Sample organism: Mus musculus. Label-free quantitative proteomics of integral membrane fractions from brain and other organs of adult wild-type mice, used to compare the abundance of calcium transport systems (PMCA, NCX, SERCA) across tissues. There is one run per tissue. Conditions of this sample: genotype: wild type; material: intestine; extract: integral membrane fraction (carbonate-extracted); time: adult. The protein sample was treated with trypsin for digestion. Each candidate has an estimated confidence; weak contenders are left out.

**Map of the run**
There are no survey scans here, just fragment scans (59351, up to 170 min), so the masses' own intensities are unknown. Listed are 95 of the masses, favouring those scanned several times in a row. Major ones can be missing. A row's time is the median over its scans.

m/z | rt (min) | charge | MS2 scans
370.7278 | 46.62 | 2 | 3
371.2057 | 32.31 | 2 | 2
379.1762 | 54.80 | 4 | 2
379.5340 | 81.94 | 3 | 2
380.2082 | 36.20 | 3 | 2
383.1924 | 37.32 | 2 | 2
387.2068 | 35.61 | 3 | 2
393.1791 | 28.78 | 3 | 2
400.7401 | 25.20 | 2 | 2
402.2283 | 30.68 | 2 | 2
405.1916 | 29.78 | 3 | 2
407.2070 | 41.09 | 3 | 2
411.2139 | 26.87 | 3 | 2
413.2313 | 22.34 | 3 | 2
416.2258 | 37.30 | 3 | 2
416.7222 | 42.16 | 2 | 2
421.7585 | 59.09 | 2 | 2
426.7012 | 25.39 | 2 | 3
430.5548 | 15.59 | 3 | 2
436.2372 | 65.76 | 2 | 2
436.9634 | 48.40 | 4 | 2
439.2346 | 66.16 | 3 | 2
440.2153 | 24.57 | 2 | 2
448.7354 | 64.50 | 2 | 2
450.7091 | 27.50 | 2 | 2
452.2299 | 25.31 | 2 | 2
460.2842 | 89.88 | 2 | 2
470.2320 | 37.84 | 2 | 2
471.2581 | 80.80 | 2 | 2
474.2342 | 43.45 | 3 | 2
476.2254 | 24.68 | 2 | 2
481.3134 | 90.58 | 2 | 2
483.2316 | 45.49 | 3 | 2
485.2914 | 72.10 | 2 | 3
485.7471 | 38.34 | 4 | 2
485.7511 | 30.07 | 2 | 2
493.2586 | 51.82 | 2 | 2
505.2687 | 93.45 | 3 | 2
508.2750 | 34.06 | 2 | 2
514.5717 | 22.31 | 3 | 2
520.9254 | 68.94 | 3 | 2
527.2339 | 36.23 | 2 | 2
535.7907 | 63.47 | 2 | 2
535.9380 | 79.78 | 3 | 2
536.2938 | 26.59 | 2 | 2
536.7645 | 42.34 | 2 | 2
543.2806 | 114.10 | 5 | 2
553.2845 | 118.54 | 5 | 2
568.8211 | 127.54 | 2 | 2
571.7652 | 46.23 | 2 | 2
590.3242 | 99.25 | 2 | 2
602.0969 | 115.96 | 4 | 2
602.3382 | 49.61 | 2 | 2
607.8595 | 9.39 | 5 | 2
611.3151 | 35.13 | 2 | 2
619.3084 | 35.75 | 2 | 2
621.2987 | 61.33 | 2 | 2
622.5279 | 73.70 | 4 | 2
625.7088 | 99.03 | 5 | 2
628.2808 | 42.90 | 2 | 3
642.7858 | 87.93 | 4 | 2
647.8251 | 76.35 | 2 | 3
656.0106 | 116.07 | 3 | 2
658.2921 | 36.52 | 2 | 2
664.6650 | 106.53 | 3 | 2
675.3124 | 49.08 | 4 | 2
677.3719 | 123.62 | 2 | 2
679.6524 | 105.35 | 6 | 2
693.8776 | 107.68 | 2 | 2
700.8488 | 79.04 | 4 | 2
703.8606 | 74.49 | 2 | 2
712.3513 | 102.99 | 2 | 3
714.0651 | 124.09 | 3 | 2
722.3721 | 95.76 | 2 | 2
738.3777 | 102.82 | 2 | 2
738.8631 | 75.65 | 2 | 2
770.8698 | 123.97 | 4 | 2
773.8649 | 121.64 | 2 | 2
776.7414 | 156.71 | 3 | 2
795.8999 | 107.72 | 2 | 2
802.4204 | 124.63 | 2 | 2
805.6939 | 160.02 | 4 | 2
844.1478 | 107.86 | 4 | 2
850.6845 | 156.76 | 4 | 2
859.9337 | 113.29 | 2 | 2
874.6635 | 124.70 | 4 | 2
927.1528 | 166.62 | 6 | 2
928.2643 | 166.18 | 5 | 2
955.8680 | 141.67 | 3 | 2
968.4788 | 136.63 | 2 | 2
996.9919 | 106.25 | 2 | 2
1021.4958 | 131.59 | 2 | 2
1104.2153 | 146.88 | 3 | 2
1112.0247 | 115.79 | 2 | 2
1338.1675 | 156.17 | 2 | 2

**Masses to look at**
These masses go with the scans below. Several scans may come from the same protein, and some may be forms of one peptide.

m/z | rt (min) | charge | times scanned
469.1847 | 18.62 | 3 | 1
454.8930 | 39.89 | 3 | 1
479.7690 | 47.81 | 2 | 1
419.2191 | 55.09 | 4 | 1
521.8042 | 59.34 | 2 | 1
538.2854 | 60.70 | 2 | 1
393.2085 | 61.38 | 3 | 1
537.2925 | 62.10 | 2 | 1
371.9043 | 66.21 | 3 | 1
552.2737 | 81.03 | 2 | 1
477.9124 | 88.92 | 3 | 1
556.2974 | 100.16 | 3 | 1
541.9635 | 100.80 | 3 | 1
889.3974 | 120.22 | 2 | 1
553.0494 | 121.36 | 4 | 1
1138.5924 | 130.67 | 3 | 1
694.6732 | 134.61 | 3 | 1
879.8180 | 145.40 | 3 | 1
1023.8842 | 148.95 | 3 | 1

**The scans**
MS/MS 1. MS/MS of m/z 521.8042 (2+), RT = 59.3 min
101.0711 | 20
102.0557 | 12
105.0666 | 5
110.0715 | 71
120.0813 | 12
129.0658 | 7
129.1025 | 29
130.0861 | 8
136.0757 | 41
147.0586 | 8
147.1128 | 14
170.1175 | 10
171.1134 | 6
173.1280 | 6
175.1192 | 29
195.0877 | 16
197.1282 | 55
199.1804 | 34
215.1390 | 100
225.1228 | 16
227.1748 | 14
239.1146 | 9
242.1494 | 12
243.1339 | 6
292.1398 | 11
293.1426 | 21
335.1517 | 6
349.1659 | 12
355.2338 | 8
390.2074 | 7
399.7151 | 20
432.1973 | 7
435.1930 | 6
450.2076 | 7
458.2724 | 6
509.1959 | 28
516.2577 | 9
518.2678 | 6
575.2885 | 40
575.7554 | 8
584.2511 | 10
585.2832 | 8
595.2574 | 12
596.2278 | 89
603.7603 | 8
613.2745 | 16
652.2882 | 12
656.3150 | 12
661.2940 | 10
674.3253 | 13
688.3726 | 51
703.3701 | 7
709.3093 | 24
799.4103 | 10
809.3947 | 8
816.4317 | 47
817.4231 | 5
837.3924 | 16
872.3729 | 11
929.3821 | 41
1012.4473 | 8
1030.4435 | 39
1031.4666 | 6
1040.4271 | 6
Interpreted peaks:
y1 +R: 175.1192
y3 +QS: 390.2074
y4 +Q: 518.2678
y5 +G: 575.2885
y6 +L: 688.3726
y7 +Q: 816.4317
b2 +LL: 227.1748
b3 +Q: 355.2338
y7-NH3: 799.4103
y7-H2O++: 399.7151
a2: 199.1804
Q immonium: 101.0711
Match: LLQLGQQSR (almost certain)
From: Plakophilin-3 (Pkp3, Q9QY23)

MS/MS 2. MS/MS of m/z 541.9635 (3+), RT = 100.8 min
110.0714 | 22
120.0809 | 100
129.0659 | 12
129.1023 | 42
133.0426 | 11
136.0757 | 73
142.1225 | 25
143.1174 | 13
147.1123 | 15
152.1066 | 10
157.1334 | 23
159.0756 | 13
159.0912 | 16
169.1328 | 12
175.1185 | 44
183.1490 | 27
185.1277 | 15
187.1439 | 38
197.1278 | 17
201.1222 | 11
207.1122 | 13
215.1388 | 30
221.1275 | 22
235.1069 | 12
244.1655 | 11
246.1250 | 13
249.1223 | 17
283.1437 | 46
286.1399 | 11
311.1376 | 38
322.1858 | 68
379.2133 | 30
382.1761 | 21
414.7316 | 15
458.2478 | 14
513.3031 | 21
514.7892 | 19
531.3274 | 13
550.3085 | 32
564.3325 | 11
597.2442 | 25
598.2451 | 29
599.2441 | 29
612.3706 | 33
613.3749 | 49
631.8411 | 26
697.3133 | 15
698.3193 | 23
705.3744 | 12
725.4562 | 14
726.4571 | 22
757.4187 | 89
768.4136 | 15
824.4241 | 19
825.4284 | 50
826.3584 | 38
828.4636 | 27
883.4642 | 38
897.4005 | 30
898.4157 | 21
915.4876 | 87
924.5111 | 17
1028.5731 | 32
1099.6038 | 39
Interpreted peaks:
y1 +R: 175.1185
y4 +KLD: 531.3274
y6 +PE: 757.4187
y6++: 379.2133
y7 +A: 828.4636
y7++: 414.7316
y8 +S: 915.4876
y8++: 458.2478
y9 +L: 1028.5731
y9++: 514.7892
y10 +A: 1099.6038
y10++: 550.3085
y11++ +Y: 631.8411
y12++ +F: 705.3744
b2 +LT: 215.1388
b2-H2O: 197.1278
a2: 187.1439
int(AL-CO): 157.1334
int(SA): 159.0756
int(AL): 185.1277
int(LS): 201.1222
int(YA-CO): 207.1122
int(TF-CO): 221.1275
int(YA): 235.1069
int(TF): 249.1223
int(FY-CO): 283.1437
int(FY): 311.1376
int(FYA): 382.1761
F immonium: 120.0809
Y immonium: 136.0757
Match: LTFYALSAPEKLDR (almost certain)
From: Protein EFR3 homolog B (Efr3b, Q6ZQ18)
Further peaks fit a co-eluting peptide: KADVVVLAGAVC(+57.02)DFR (3+, m/z 540.62): y2 322.1858, b5 513.3031, y4 597.2442, b6 612.3706, b7 725.4562

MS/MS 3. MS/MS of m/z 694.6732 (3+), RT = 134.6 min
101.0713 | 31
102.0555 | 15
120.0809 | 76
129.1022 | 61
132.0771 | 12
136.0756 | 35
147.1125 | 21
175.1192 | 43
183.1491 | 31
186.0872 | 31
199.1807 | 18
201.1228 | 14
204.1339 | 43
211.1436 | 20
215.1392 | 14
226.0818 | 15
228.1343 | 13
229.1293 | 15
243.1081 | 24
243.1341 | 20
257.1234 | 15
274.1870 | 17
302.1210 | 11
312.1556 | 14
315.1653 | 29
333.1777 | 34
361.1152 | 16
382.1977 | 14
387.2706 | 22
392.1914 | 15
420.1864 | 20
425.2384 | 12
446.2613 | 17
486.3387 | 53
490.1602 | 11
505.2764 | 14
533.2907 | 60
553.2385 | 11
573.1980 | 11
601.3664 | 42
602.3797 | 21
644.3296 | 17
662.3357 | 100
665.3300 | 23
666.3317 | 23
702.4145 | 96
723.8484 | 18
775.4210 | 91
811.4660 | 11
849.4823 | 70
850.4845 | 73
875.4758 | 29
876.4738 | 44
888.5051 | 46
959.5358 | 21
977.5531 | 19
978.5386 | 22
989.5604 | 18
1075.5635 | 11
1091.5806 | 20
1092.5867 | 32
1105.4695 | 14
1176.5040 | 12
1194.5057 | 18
Interpreted peaks:
y1 +K: 147.1125
y2 +G: 204.1339
y3 +E: 333.1777
y4 +I: 446.2613
y5 +S: 533.2907
y6 +E: 662.3357
y7 +I: 775.4210
y8 +L: 888.5051
y9 +A: 959.5358
b3 +GAG: 186.0872
b4 +A: 257.1234
b5 +Y: 420.1864
b12: 1194.5057
y1-H2O: 129.1022
y3-H2O: 315.1653
y6-H2O: 644.3296
b11-H2O: 1105.4695
b12-H2O: 1176.5040
a2: 101.0713
a4: 229.1293
a5: 392.1914
int(C(+71.04)GE): 361.1152
int(C(+71.04)GEE): 490.1602
E immonium: 102.0555
Y immonium: 136.0756
Match: GAGAYIC(+71.04)GEETALIESIEGK (more likely than not)
From: NADH dehydrogenase [ubiquinone] flavoprotein 1, mitochondrial (Ndufv1, Q91YT0), if the peptide is right

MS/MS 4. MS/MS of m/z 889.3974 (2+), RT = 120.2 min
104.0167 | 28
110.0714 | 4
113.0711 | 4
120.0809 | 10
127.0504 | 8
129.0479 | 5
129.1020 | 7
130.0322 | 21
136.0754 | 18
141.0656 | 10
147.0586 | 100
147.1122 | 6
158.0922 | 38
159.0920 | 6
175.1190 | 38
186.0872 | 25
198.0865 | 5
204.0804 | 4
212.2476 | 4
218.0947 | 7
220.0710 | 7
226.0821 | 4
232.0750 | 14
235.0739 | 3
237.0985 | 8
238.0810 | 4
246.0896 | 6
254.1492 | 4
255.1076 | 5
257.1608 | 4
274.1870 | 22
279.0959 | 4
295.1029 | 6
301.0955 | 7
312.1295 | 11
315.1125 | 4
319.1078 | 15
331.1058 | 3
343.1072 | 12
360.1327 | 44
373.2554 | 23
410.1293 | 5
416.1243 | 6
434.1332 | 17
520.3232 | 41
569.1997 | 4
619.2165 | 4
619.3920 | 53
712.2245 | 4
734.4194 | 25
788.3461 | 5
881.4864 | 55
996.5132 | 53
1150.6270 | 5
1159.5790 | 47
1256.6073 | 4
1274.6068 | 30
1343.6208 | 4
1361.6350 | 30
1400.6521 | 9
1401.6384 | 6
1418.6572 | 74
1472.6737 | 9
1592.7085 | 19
Interpreted peaks:
y1 +R: 175.1190
y2 +V: 274.1870
y3 +V: 373.2554
y4 +F: 520.3232
y5 +V: 619.3920
y6 +D: 734.4194
y7 +F: 881.4864
y8 +D: 996.5132
y9 +Y: 1159.5790
y10 +D: 1274.6068
y11 +S: 1361.6350
y12 +G: 1418.6572
y13 +C(+71.04): 1592.7085
b2 +NA: 186.0872
b3 +C(+71.04): 360.1327
b6 +GSD: 619.2165
y2-NH3: 257.1608
y11-H2O: 1343.6208
y12-H2O: 1400.6521
y12-NH3: 1401.6384
y13-NH3++: 788.3461
b3-NH3: 343.1072
a2: 158.0922
int(C(+71.04)G-CO): 204.0804
int(AC(+71.04)-CO): 218.0947
int(C(+71.04)G): 232.0750
int(AC(+71.04)): 246.0896
int(DY): 279.0959
int(C(+71.04)GS-H2O): 301.0955
int(C(+71.04)GS): 319.1078
int(C(+71.04)GSD): 434.1332
F immonium: 120.0809
Y immonium: 136.0754
Match: NAC(+71.04)GSDYDFDVFVVR (highly likely)
From: NADH dehydrogenase [ubiquinone] flavoprotein 1, mitochondrial (Ndufv1, Q91YT0)

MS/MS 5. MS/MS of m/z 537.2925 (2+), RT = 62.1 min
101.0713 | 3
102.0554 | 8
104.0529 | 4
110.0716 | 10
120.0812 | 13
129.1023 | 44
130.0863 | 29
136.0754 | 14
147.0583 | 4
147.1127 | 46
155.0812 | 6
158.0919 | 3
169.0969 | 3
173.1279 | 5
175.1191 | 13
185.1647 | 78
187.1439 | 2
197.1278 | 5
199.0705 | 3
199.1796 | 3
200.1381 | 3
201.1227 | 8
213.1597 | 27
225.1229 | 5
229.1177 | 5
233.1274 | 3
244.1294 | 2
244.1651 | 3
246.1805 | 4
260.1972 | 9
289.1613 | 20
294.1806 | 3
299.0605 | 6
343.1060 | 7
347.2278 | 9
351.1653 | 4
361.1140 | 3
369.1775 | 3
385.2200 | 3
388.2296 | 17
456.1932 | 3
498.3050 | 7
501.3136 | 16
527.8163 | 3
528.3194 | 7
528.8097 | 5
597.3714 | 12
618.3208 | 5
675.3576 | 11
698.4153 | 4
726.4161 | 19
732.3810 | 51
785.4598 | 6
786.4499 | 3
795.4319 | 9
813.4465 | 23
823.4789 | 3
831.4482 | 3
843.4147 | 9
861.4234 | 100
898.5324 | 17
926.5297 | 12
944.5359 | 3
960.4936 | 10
Interpreted peaks:
y1 +R: 175.1191
y3 +GG: 289.1613
y4 +V: 388.2296
y5 +L: 501.3136
y6 +C(+71.04): 675.3576
y7 +G: 732.3810
y8 +E: 861.4234
y9 +V: 960.4936
b2 +LV: 213.1597
y1-NH3: 158.0919
y8-H2O: 843.4147
a2: 185.1647
int(VE-CO): 201.1227
int(VE): 229.1177
int(EGC(+71.04)-H2O): 343.1060
int(EGC(+71.04)): 361.1140
E immonium: 102.0554
Match: LVEGC(+71.04)LVGGR (highly likely)
From: NADH dehydrogenase [ubiquinone] flavoprotein 1, mitochondrial (Ndufv1, Q91YT0)

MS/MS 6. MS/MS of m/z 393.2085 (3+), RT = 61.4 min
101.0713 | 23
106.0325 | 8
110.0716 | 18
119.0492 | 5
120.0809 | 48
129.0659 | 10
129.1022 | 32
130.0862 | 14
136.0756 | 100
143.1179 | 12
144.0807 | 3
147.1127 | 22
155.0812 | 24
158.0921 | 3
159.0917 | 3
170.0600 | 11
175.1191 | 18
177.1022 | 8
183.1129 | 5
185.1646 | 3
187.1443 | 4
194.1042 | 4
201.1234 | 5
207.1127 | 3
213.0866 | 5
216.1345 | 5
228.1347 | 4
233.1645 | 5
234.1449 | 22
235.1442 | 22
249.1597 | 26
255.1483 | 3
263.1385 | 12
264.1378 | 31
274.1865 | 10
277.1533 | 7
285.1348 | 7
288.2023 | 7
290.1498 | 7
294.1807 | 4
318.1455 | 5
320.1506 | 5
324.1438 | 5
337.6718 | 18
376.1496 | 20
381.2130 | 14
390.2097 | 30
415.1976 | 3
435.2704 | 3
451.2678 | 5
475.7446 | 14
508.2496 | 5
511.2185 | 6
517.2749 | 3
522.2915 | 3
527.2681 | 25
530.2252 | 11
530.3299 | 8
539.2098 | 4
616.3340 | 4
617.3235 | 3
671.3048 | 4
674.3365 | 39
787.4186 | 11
Interpreted peaks:
y1 +R: 175.1191
y4 +GAS: 390.2097
y5 +H: 527.2681
y5++: 264.1378
y6 +F: 674.3365
y6++: 337.6718
y7 +I: 787.4186
y8++ +Y: 475.7446
b2 +GA: 129.0659
b3 +V: 228.1347
y1-NH3: 158.0921
a2: 101.0713
int(VY-CO): 235.1442
int(YI-CO): 249.1597
int(VY): 263.1385
int(YI): 277.1533
int(FH): 285.1348
H immonium: 110.0716
F immonium: 120.0809
Y immonium: 136.0756
Match: GAVYIFHGASR (almost certain)
From: Integrin alpha-X (Itgax, Q9QXH4) (or a close relative)

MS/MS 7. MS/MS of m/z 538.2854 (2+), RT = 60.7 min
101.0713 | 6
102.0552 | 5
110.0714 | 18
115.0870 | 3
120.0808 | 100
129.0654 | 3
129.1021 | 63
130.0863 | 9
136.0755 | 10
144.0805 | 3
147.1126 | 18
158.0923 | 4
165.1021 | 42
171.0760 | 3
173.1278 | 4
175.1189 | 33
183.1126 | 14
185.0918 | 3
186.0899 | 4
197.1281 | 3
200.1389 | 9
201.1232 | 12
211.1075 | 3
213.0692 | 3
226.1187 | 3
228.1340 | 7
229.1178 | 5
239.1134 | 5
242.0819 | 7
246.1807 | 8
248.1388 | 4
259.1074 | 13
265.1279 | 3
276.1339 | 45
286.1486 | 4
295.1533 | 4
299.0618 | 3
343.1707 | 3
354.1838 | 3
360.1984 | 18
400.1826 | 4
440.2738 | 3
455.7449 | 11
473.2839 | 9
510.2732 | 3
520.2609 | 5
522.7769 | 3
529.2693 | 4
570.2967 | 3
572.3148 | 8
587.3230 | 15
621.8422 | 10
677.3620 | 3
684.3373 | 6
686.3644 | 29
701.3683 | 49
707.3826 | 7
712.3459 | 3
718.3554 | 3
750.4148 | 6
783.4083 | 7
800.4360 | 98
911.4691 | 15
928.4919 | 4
Interpreted peaks:
y1 +R: 175.1189
y3 +GQ: 360.1984
y4 +L: 473.2839
y5 +N: 587.3230
y6 +N: 701.3683
y7 +V: 800.4360
y8 +Q: 928.4919
b2 +FQ: 276.1339
y1-NH3: 158.0923
y2-NH3: 286.1486
y3-NH3: 343.1707
y5-NH3: 570.2967
y6-NH3: 684.3373
y7-NH3: 783.4083
y8-NH3: 911.4691
b2-NH3: 259.1074
a2: 248.1388
int(QV-CO): 200.1389
int(QV): 228.1340
Q immonium: 101.0713
F immonium: 120.0808
Match: FQVNNLGQR (almost certain)
From: Integrin alpha-X (Itgax, Q9QXH4)

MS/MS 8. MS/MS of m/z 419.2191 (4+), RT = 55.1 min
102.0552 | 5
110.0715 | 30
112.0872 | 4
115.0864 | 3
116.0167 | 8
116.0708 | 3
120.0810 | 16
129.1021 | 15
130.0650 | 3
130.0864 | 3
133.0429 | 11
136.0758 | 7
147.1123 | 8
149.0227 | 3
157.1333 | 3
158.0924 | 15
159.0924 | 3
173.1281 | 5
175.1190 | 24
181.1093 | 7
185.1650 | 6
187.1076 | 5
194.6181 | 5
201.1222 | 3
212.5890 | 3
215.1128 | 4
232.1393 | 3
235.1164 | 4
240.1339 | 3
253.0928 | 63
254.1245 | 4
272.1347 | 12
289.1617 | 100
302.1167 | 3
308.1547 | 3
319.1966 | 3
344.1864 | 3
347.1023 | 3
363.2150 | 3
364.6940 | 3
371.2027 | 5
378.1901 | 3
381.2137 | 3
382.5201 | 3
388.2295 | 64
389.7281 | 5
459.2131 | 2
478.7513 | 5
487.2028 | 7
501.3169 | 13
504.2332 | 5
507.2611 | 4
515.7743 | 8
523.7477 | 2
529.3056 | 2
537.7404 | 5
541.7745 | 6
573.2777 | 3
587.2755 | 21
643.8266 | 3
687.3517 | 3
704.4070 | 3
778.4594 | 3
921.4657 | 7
Compared with scan 5, the neutral mass is about 600.28 Da heavier. Shared peaks include scan 5's y1, y3, y4 and y5.
Interpreted peaks:
y1 +R: 175.1190
y2 +G: 232.1393
y3 +G: 289.1617
y4 +V: 388.2295
y4++: 194.6181
y5 +L: 501.3169
b2 +HD: 253.0928
b4 +PH: 487.2028
b5++ +K: 308.1547
b6++ +L: 364.6940
b8++ +VE: 478.7513
b9++ +G: 507.2611
b10++ +C(+57.02): 587.2755
b11++ +L: 643.8266
y1-NH3: 158.0924
y2-NH3: 215.1128
y3-NH3: 272.1347
y4-NH3: 371.2027
int(PH): 235.1164
int(EGC(+57.02)): 347.1023
int(PHK): 363.2150
int(PHKLVE): 704.4070
E immonium: 102.0552
H immonium: 110.0715
R-NH3 immonium: 112.0872
C(cam) immonium: 133.0429
Match: HDPHKLVEGC(+57.02)LVGGR (almost certain)
From: NADH dehydrogenase [ubiquinone] flavoprotein 1, mitochondrial (Ndufv1, Q91YT0)

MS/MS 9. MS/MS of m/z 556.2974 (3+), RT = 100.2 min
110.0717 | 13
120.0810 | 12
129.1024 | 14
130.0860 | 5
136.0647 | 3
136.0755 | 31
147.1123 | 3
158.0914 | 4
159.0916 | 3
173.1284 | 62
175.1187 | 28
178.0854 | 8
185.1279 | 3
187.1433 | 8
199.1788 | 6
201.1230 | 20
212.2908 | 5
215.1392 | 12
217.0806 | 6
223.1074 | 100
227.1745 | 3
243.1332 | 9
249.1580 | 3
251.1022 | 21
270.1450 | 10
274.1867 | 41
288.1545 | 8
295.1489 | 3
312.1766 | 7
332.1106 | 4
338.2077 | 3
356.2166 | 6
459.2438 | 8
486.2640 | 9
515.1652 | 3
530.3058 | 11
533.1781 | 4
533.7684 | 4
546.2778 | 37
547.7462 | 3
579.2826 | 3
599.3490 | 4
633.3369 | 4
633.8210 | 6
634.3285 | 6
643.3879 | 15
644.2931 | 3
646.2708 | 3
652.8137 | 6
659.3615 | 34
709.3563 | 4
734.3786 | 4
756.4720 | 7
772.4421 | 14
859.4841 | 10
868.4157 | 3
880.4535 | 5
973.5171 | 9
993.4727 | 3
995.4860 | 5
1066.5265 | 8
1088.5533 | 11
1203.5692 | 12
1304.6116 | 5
Interpreted peaks:
y1 +R: 175.1187
y2 +V: 274.1867
y4 +PD: 486.2640
y5 +L: 599.3490
y8 +SGH: 880.4535
y9 +D: 995.4860
y10 +A: 1066.5265
y10++: 533.7684
y12++ +SL: 633.8210
b2 +SL: 201.1230
b3 +S: 288.1545
y1-NH3: 158.0914
b3-H2O: 270.1450
a2: 173.1284
H immonium: 110.0717
y12++ M+1: 634.3285
Match: SLSLSLADSGHLPDVR (almost certain)
From: Plakophilin-3 (Pkp3, Q9QY23)
Further peaks fit a co-eluting peptide: SYITDDNSLLSFHR (3+, m/z 556.61): b2 251.1022, y2 312.1766, y3 459.2438, y4 546.2778, y5 659.3615, y6 772.4421, y8 973.5171, y10 1203.5692, y11 1304.6116

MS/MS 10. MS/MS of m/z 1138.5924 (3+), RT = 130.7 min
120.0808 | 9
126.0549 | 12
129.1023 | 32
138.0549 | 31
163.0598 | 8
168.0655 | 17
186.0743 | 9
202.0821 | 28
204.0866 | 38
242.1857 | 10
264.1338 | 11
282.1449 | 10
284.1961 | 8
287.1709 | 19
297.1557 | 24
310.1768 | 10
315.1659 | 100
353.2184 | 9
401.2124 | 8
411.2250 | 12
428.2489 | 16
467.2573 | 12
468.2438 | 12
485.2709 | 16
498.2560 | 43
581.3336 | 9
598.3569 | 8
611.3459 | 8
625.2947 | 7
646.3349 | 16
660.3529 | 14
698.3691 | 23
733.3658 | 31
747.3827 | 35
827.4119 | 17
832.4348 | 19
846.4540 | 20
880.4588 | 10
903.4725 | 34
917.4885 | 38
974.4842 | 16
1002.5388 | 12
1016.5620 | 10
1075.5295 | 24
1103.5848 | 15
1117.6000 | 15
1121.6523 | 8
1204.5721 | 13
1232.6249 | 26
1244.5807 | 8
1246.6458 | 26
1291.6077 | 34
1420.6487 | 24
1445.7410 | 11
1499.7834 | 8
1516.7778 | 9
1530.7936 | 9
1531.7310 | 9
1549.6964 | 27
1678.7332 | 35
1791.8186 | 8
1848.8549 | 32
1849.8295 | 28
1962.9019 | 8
Interpreted peaks: no assignments
Match: none found

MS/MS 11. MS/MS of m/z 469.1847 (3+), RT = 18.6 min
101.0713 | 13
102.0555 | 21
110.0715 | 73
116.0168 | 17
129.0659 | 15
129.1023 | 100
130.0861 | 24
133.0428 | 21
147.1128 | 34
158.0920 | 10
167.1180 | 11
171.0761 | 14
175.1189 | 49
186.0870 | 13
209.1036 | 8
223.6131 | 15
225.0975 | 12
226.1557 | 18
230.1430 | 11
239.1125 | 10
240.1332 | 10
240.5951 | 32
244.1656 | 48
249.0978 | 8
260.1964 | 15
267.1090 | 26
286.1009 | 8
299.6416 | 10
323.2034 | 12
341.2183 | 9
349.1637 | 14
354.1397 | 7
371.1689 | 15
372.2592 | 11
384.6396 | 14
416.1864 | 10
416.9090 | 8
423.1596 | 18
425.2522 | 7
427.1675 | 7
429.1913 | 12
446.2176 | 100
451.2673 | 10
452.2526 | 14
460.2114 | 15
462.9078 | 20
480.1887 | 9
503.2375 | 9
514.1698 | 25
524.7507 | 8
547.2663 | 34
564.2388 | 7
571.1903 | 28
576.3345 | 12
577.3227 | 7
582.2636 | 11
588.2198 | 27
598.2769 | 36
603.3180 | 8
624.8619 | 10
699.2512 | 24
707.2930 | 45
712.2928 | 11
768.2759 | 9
Interpreted peaks:
y1 +R: 175.1189
y2 +C(+71.04): 349.1637
y3 +P: 446.2176
y3++: 223.6131
y4 +T: 547.2663
y5 +C(+57.02): 707.2930
b2 +HE: 267.1090
b3 +S: 354.1397
b4 +C(+57.02): 514.1698
b5 +G: 571.1903
b5++: 286.1009
b6 +Q: 699.2512
y1-NH3: 158.0920
y3-NH3: 429.1913
b2-H2O: 249.0978
a2: 239.1125
Q immonium: 101.0713
E immonium: 102.0555
H immonium: 110.0715
C(cam) immonium: 133.0428
Match: HESC(+57.02)GQC(+57.02)TPC(+71.04)R (highly likely)
From: NADH dehydrogenase [ubiquinone] flavoprotein 1, mitochondrial (Ndufv1, Q91YT0)

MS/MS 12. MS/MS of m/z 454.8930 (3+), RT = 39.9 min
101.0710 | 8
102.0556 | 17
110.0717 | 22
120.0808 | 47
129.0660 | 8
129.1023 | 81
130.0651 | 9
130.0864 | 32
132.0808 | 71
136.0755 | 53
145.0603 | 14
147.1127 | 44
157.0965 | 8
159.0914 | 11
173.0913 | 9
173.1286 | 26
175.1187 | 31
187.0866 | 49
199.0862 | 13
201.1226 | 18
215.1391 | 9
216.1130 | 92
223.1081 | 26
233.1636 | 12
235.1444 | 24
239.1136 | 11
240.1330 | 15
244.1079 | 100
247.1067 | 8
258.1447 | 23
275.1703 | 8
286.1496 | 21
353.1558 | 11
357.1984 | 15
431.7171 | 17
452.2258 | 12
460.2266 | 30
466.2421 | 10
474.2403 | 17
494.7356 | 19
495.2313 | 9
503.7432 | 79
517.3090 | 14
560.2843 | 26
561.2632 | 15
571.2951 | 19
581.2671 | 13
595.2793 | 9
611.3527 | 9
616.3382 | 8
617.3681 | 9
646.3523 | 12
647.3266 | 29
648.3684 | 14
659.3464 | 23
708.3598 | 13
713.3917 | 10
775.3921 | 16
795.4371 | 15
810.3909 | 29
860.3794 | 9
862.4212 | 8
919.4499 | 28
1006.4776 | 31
Interpreted peaks:
y1 +K: 147.1127
y2 +Q: 275.1703
y4 +NK: 517.3090
y5 +E: 646.3523
y6 +E: 775.3921
y7 +S: 862.4212
y7++: 431.7171
y8 +G: 919.4499
y8++: 460.2266
y9 +S: 1006.4776
y9++: 503.7432
y10++ +I: 560.2843
b2 +GW: 244.1079
y1-H2O: 129.1023
y1-NH3: 130.0864
y2-NH3: 258.1447
y9-H2O++: 494.7356
y9-NH3++: 495.2313
a2: 216.1130
int(SG): 145.0603
int(IS-CO): 173.1286
int(IS): 201.1226
Q immonium: 101.0710
E immonium: 102.0556
W immonium: 159.0914
Match: GWISGSEENKQK (almost certain)
From: Myoferlin (Myof, Q69ZN7)
Further peaks fit a co-eluting peptide: THNVEAPNLQNK (3+, m/z 455.57): b2 239.1136, b3 353.1558, b4 452.2258, b5 581.2671, y5 616.3382, y6 713.3917

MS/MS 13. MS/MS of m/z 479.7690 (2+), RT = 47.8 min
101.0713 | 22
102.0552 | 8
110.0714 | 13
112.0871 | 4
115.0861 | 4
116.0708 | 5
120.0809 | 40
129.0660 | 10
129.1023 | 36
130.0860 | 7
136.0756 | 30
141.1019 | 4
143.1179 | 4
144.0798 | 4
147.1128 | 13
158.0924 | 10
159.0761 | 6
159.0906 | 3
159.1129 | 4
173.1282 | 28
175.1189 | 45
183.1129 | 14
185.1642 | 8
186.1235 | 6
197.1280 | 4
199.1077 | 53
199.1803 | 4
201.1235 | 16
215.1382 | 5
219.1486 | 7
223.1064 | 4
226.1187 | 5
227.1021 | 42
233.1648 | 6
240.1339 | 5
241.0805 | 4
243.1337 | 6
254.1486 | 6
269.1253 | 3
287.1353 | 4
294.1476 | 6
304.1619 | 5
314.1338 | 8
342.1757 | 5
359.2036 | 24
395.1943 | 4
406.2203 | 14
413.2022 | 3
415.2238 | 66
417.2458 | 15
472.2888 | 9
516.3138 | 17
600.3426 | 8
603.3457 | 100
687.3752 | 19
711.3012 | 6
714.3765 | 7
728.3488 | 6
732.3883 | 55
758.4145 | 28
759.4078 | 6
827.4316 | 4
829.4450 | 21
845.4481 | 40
Interpreted peaks:
y1 +R: 175.1189
y3 +PS: 359.2036
y4 +I: 472.2888
y6 +SQ: 687.3752
y7 +A: 758.4145
y8 +S: 845.4481
b2 +IS: 201.1235
y1-NH3: 158.0924
y3-NH3: 342.1757
y8-H2O: 827.4316
b2-H2O: 183.1129
b3-H2O: 254.1486
a2: 173.1282
int(ASQ-H2O): 269.1253
int(ASQ): 287.1353
Q immonium: 101.0713
R-NH3 immonium: 112.0871
Match: ISASQIPSR (almost certain)
From: Integrin alpha-X (Itgax, Q9QXH4)

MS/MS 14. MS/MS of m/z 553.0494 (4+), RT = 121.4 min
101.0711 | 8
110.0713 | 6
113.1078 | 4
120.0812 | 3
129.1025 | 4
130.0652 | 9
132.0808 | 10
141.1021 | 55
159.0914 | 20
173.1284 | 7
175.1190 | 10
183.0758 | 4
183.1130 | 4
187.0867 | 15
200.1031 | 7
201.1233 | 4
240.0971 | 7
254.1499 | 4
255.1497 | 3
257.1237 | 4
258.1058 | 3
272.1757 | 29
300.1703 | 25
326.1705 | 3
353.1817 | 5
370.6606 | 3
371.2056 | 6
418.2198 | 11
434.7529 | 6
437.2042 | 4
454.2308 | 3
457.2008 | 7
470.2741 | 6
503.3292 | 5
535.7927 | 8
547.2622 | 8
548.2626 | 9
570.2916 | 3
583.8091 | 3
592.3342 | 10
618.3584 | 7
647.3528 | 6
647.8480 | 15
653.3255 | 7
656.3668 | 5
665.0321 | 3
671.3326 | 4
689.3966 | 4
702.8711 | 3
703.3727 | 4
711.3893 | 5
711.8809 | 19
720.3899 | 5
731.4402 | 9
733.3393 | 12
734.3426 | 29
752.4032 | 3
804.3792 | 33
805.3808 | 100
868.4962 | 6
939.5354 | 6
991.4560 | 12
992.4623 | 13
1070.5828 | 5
Interpreted peaks:
y4: 503.3292
y5 +D: 618.3584
y6 +L: 731.4402
y7 +H: 868.4962
y7++: 434.7529
y8 +A: 939.5354
y8++: 470.2741
y9 +M: 1070.5828
y9++: 535.7927
y10++ +L: 592.3342
y11++ +Q: 656.3668
y12++ +Q: 720.3899
b2 +AQ: 200.1031
b4 +QE: 457.2008
b5 +I: 570.2916
b6 +T: 671.3326
y1-H2O: 129.1025
y11-H2O++: 647.3528
y11-NH3++: 647.8480
y12-H2O++: 711.3893
y12-NH3++: 711.8809
b2-NH3: 183.0758
b6-H2O: 653.3255
b7-H2O: 752.4032
a3: 300.1703
Q immonium: 101.0711
H immonium: 110.0713
Match: AQQEITVQQLMAHLDSIRK (almost certain)
From: Coiled-coil domain-containing protein 90B, mitochondrial (Ccdc90b, Q8C3X2)
Further peaks fit a co-eluting peptide: LWAWEGWR (2+, m/z 552.27): y1 175.1190, b3 371.2056, y3 418.2198, y4 547.2622, y5 733.3393, y6 804.3792

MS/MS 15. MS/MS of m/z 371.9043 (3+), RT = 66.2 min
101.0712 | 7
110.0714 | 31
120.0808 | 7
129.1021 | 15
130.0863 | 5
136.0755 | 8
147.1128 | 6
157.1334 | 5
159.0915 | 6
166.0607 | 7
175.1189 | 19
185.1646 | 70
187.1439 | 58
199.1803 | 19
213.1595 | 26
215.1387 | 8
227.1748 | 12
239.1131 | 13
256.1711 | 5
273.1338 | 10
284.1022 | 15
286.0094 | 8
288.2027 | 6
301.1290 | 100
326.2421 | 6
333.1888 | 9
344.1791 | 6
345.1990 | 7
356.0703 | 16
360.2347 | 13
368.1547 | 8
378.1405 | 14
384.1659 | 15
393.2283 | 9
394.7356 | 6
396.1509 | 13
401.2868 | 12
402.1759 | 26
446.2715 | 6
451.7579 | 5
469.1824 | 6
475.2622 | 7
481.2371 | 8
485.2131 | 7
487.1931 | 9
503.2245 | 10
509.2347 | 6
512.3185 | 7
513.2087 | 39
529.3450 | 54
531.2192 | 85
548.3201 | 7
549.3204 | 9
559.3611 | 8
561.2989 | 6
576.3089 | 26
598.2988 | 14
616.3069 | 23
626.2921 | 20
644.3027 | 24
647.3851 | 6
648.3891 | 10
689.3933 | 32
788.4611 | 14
Interpreted peaks:
y1 +K: 147.1128
y3 +GR: 360.2347
y4 +D: 475.2622
y5 +T: 576.3089
y6 +I: 689.3933
y6++: 345.1990
y7 +V: 788.4611
y7++: 394.7356
b2 +VL: 213.1595
b3 +I: 326.2421
y1-H2O: 129.1021
y1-NH3: 130.0863
a2: 185.1646
Match: VLIVITDGRK (almost certain)
From: Integrin alpha-X (Itgax, Q9QXH4)

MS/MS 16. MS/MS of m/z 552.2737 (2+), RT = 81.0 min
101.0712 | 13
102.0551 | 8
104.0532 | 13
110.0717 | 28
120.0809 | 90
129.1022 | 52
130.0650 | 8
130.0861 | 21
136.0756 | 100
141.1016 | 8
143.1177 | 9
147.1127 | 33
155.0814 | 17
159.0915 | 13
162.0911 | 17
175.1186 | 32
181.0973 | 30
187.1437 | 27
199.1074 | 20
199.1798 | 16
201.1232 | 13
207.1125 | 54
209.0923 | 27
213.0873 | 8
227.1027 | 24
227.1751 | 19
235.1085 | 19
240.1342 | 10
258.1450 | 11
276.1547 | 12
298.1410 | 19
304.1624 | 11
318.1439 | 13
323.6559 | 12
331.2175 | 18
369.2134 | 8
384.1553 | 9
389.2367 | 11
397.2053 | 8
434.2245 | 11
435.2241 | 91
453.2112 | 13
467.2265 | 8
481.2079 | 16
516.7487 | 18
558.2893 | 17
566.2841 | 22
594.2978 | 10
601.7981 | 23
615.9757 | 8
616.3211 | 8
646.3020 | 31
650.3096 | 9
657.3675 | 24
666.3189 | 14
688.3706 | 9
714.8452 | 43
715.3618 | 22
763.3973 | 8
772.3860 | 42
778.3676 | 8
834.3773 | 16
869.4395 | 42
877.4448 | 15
Interpreted peaks:
y1 +K: 147.1127
y2 +E: 276.1547
y3 +L: 389.2367
y5 +YY: 715.3618
y6 +G: 772.3860
y7 +P: 869.4395
y7++: 435.2241
b2 +FS: 235.1085
y1-H2O: 129.1022
y1-NH3: 130.0861
y2-H2O: 258.1450
a2: 207.1125
a3: 304.1624
int(PG): 155.0814
int(PGY): 318.1439
int(GYY): 384.1553
int(PGYY): 481.2079
E immonium: 102.0551
F immonium: 120.0809
Y immonium: 136.0756
Match: FSPGYYLEK (almost certain)
From: UDP-glucuronosyltransferase (Ugt2b36, Q3UEP4)

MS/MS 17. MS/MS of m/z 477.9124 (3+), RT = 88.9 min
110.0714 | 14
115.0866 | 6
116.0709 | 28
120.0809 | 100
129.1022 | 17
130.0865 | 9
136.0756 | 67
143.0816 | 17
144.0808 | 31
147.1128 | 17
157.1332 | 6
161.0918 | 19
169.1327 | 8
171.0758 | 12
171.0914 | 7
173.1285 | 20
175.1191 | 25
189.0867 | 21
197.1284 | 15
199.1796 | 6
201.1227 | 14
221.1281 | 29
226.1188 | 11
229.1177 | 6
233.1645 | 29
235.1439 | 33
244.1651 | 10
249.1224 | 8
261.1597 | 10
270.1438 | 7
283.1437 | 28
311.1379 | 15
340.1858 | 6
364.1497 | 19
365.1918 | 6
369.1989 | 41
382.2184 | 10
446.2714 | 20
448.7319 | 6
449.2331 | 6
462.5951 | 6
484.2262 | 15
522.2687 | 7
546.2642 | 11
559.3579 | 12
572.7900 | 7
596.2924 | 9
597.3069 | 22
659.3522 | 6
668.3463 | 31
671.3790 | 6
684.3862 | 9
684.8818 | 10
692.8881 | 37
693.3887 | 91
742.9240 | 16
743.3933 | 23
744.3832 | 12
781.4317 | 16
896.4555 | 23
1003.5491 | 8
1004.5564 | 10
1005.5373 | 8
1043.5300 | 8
Interpreted peaks:
y1 +R: 175.1191
y3 +HG: 369.1989
y4 +D: 484.2262
y5 +L: 597.3069
y6 +A: 668.3463
y7 +L: 781.4317
y8 +D: 896.4555
y8++: 448.7319
y9 +F: 1043.5300
y9++: 522.2687
y10++ +T: 572.7900
b2 +ST: 189.0867
b2-H2O: 171.0758
b3-H2O: 270.1438
a2: 161.0918
int(TFD): 364.1497
H immonium: 110.0714
F immonium: 120.0809
y8++ M+1: 449.2331
Match: STVTFDLALDHGR (almost certain)
From: Integrin alpha-X (Itgax, Q9QXH4)

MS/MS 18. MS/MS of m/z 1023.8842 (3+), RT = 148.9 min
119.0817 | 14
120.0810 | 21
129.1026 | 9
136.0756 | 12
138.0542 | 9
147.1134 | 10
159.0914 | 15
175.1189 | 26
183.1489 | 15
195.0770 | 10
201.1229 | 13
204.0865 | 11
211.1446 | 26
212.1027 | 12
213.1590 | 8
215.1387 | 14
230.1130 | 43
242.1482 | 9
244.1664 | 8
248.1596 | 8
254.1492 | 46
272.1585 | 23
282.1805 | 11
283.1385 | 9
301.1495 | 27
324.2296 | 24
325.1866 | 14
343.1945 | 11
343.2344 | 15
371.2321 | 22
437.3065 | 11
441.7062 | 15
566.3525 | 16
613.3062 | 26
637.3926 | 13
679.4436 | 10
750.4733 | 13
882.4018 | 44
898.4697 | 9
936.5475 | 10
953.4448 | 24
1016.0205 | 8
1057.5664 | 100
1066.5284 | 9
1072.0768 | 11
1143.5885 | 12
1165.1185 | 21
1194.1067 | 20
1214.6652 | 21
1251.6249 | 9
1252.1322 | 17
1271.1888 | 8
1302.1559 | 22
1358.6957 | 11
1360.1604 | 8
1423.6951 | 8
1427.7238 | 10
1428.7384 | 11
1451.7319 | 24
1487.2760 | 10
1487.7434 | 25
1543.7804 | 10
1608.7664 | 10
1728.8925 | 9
Interpreted peaks:
y1 +K: 147.1134
y2 +T: 248.1596
y7: 898.4697
b2 +TQ: 230.1130
b3 +A: 301.1495
y1-H2O: 129.1026
b2-H2O: 212.1027
b3-H2O: 283.1385
Y immonium: 136.0756
Match: TQAQTIVSVLSTLSNVSLDTIYKEMVTK (about even)
From: Coiled-coil domain-containing protein 90B, mitochondrial (Ccdc90b, Q8C3X2), if the peptide is right

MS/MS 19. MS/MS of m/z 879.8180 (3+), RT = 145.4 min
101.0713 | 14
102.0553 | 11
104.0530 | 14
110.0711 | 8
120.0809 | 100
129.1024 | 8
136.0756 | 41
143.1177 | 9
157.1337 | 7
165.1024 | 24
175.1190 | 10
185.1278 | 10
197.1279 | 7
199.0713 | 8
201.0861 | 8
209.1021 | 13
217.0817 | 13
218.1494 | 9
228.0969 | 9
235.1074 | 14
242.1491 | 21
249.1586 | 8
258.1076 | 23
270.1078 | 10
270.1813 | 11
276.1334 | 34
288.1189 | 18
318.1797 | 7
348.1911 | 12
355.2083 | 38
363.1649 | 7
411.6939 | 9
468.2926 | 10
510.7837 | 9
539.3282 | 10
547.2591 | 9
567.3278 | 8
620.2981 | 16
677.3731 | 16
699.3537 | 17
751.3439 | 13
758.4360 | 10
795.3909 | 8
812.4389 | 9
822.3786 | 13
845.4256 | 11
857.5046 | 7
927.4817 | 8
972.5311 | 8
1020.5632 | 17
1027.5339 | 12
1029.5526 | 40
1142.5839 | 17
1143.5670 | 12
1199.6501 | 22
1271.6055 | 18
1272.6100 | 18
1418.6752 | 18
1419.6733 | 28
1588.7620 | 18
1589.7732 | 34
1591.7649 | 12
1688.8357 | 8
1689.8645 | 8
Interpreted peaks:
y1 +R: 175.1190
y6: 758.4360
y7 +V: 857.5046
y8 +D: 972.5311
y9 +G: 1029.5526
y11 +GI: 1199.6501
b2 +LQ: 242.1491
b6: 677.3731
b9 +PVF: 1020.5632
b9++: 510.7837
b10++ +I: 567.3278
b5-NH3: 547.2591
int(IFS): 348.1911
Q immonium: 101.0713
E immonium: 102.0553
H immonium: 110.0711
F immonium: 120.0809
Match: LQQHGIPVFIFSAGIGDVLEEVIR (highly likely)
From: Cytosolic 5'-nucleotidase 3A (Nt5c3a, Q9D020)
Further peaks fit a co-eluting peptide: FQSSAVMALQEASEAYLVGLFEDTNLC(+57.02)AIHAK (4+, m/z 879.18): y2 218.1494, b2 276.1334, y3 355.2083, b3 363.1649, y4 468.2926, y5 539.3282, b6 620.2981, y6 699.3537, b7 751.3439, y7 812.4389, b8 822.3786, y9 1027.5339, y11 1271.6055, y12 1418.6752

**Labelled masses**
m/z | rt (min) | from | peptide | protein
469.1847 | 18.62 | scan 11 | HESC(+57.02)GQC(+57.02)TPC(+71.04)R | Ndufv1
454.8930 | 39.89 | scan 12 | GWISGSEENKQK | Myof
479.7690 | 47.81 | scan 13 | ISASQIPSR | Itgax
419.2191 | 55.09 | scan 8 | HDPHKLVEGC(+57.02)LVGGR | Ndufv1
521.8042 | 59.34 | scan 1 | LLQLGQQSR | Pkp3
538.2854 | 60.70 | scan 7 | FQVNNLGQR | Itgax
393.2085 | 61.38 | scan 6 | GAVYIFHGASR | Itgax (or a close relative)
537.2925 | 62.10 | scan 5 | LVEGC(+71.04)LVGGR | Ndufv1
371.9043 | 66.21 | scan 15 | VLIVITDGRK | Itgax
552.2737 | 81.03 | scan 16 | FSPGYYLEK | Ugt2b36
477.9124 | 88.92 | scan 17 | STVTFDLALDHGR | Itgax
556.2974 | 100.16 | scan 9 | SLSLSLADSGHLPDVR | Pkp3
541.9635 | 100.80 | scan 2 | LTFYALSAPEKLDR | Efr3b
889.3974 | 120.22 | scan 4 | NAC(+71.04)GSDYDFDVFVVR | Ndufv1
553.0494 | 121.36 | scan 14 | AQQEITVQQLMAHLDSIRK | Ccdc90b
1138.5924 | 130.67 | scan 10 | not assigned | -
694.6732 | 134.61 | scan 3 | GAGAYIC(+71.04)GEETALIESIEGK (uncertain) | Ndufv1, if the peptide is right
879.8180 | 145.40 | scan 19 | LQQHGIPVFIFSAGIGDVLEEVIR | Nt5c3a
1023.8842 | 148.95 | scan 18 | TQAQTIVSVLSTLSNVSLDTIYKEMVTK (uncertain) | Ccdc90b, if the peptide is right

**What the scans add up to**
- Scans 1 and 9: 2 peptides of Plakophilin-3 (Pkp3, Q9QY23). These scans cover residues 54-62 and 283-298 of its 797 residues.
- Scans 4, 5, 8 and 11: 4 peptides of NADH dehydrogenase [ubiquinone] flavoprotein 1, mitochondrial (Ndufv1, Q91YT0). These scans cover residues 133-147, 185-199 and 376-386 of its 464 residues. Scan 3 may belong here too.
- Scans 6, 7, 13, 15 and 17: 5 peptides of Integrin alpha-X (Itgax, Q9QXH4). These scans cover residues 254-263, 552-562, 573-581, 672-684 and 965-973 of its 1169 residues. 1 of the peptides could also come from a close relative.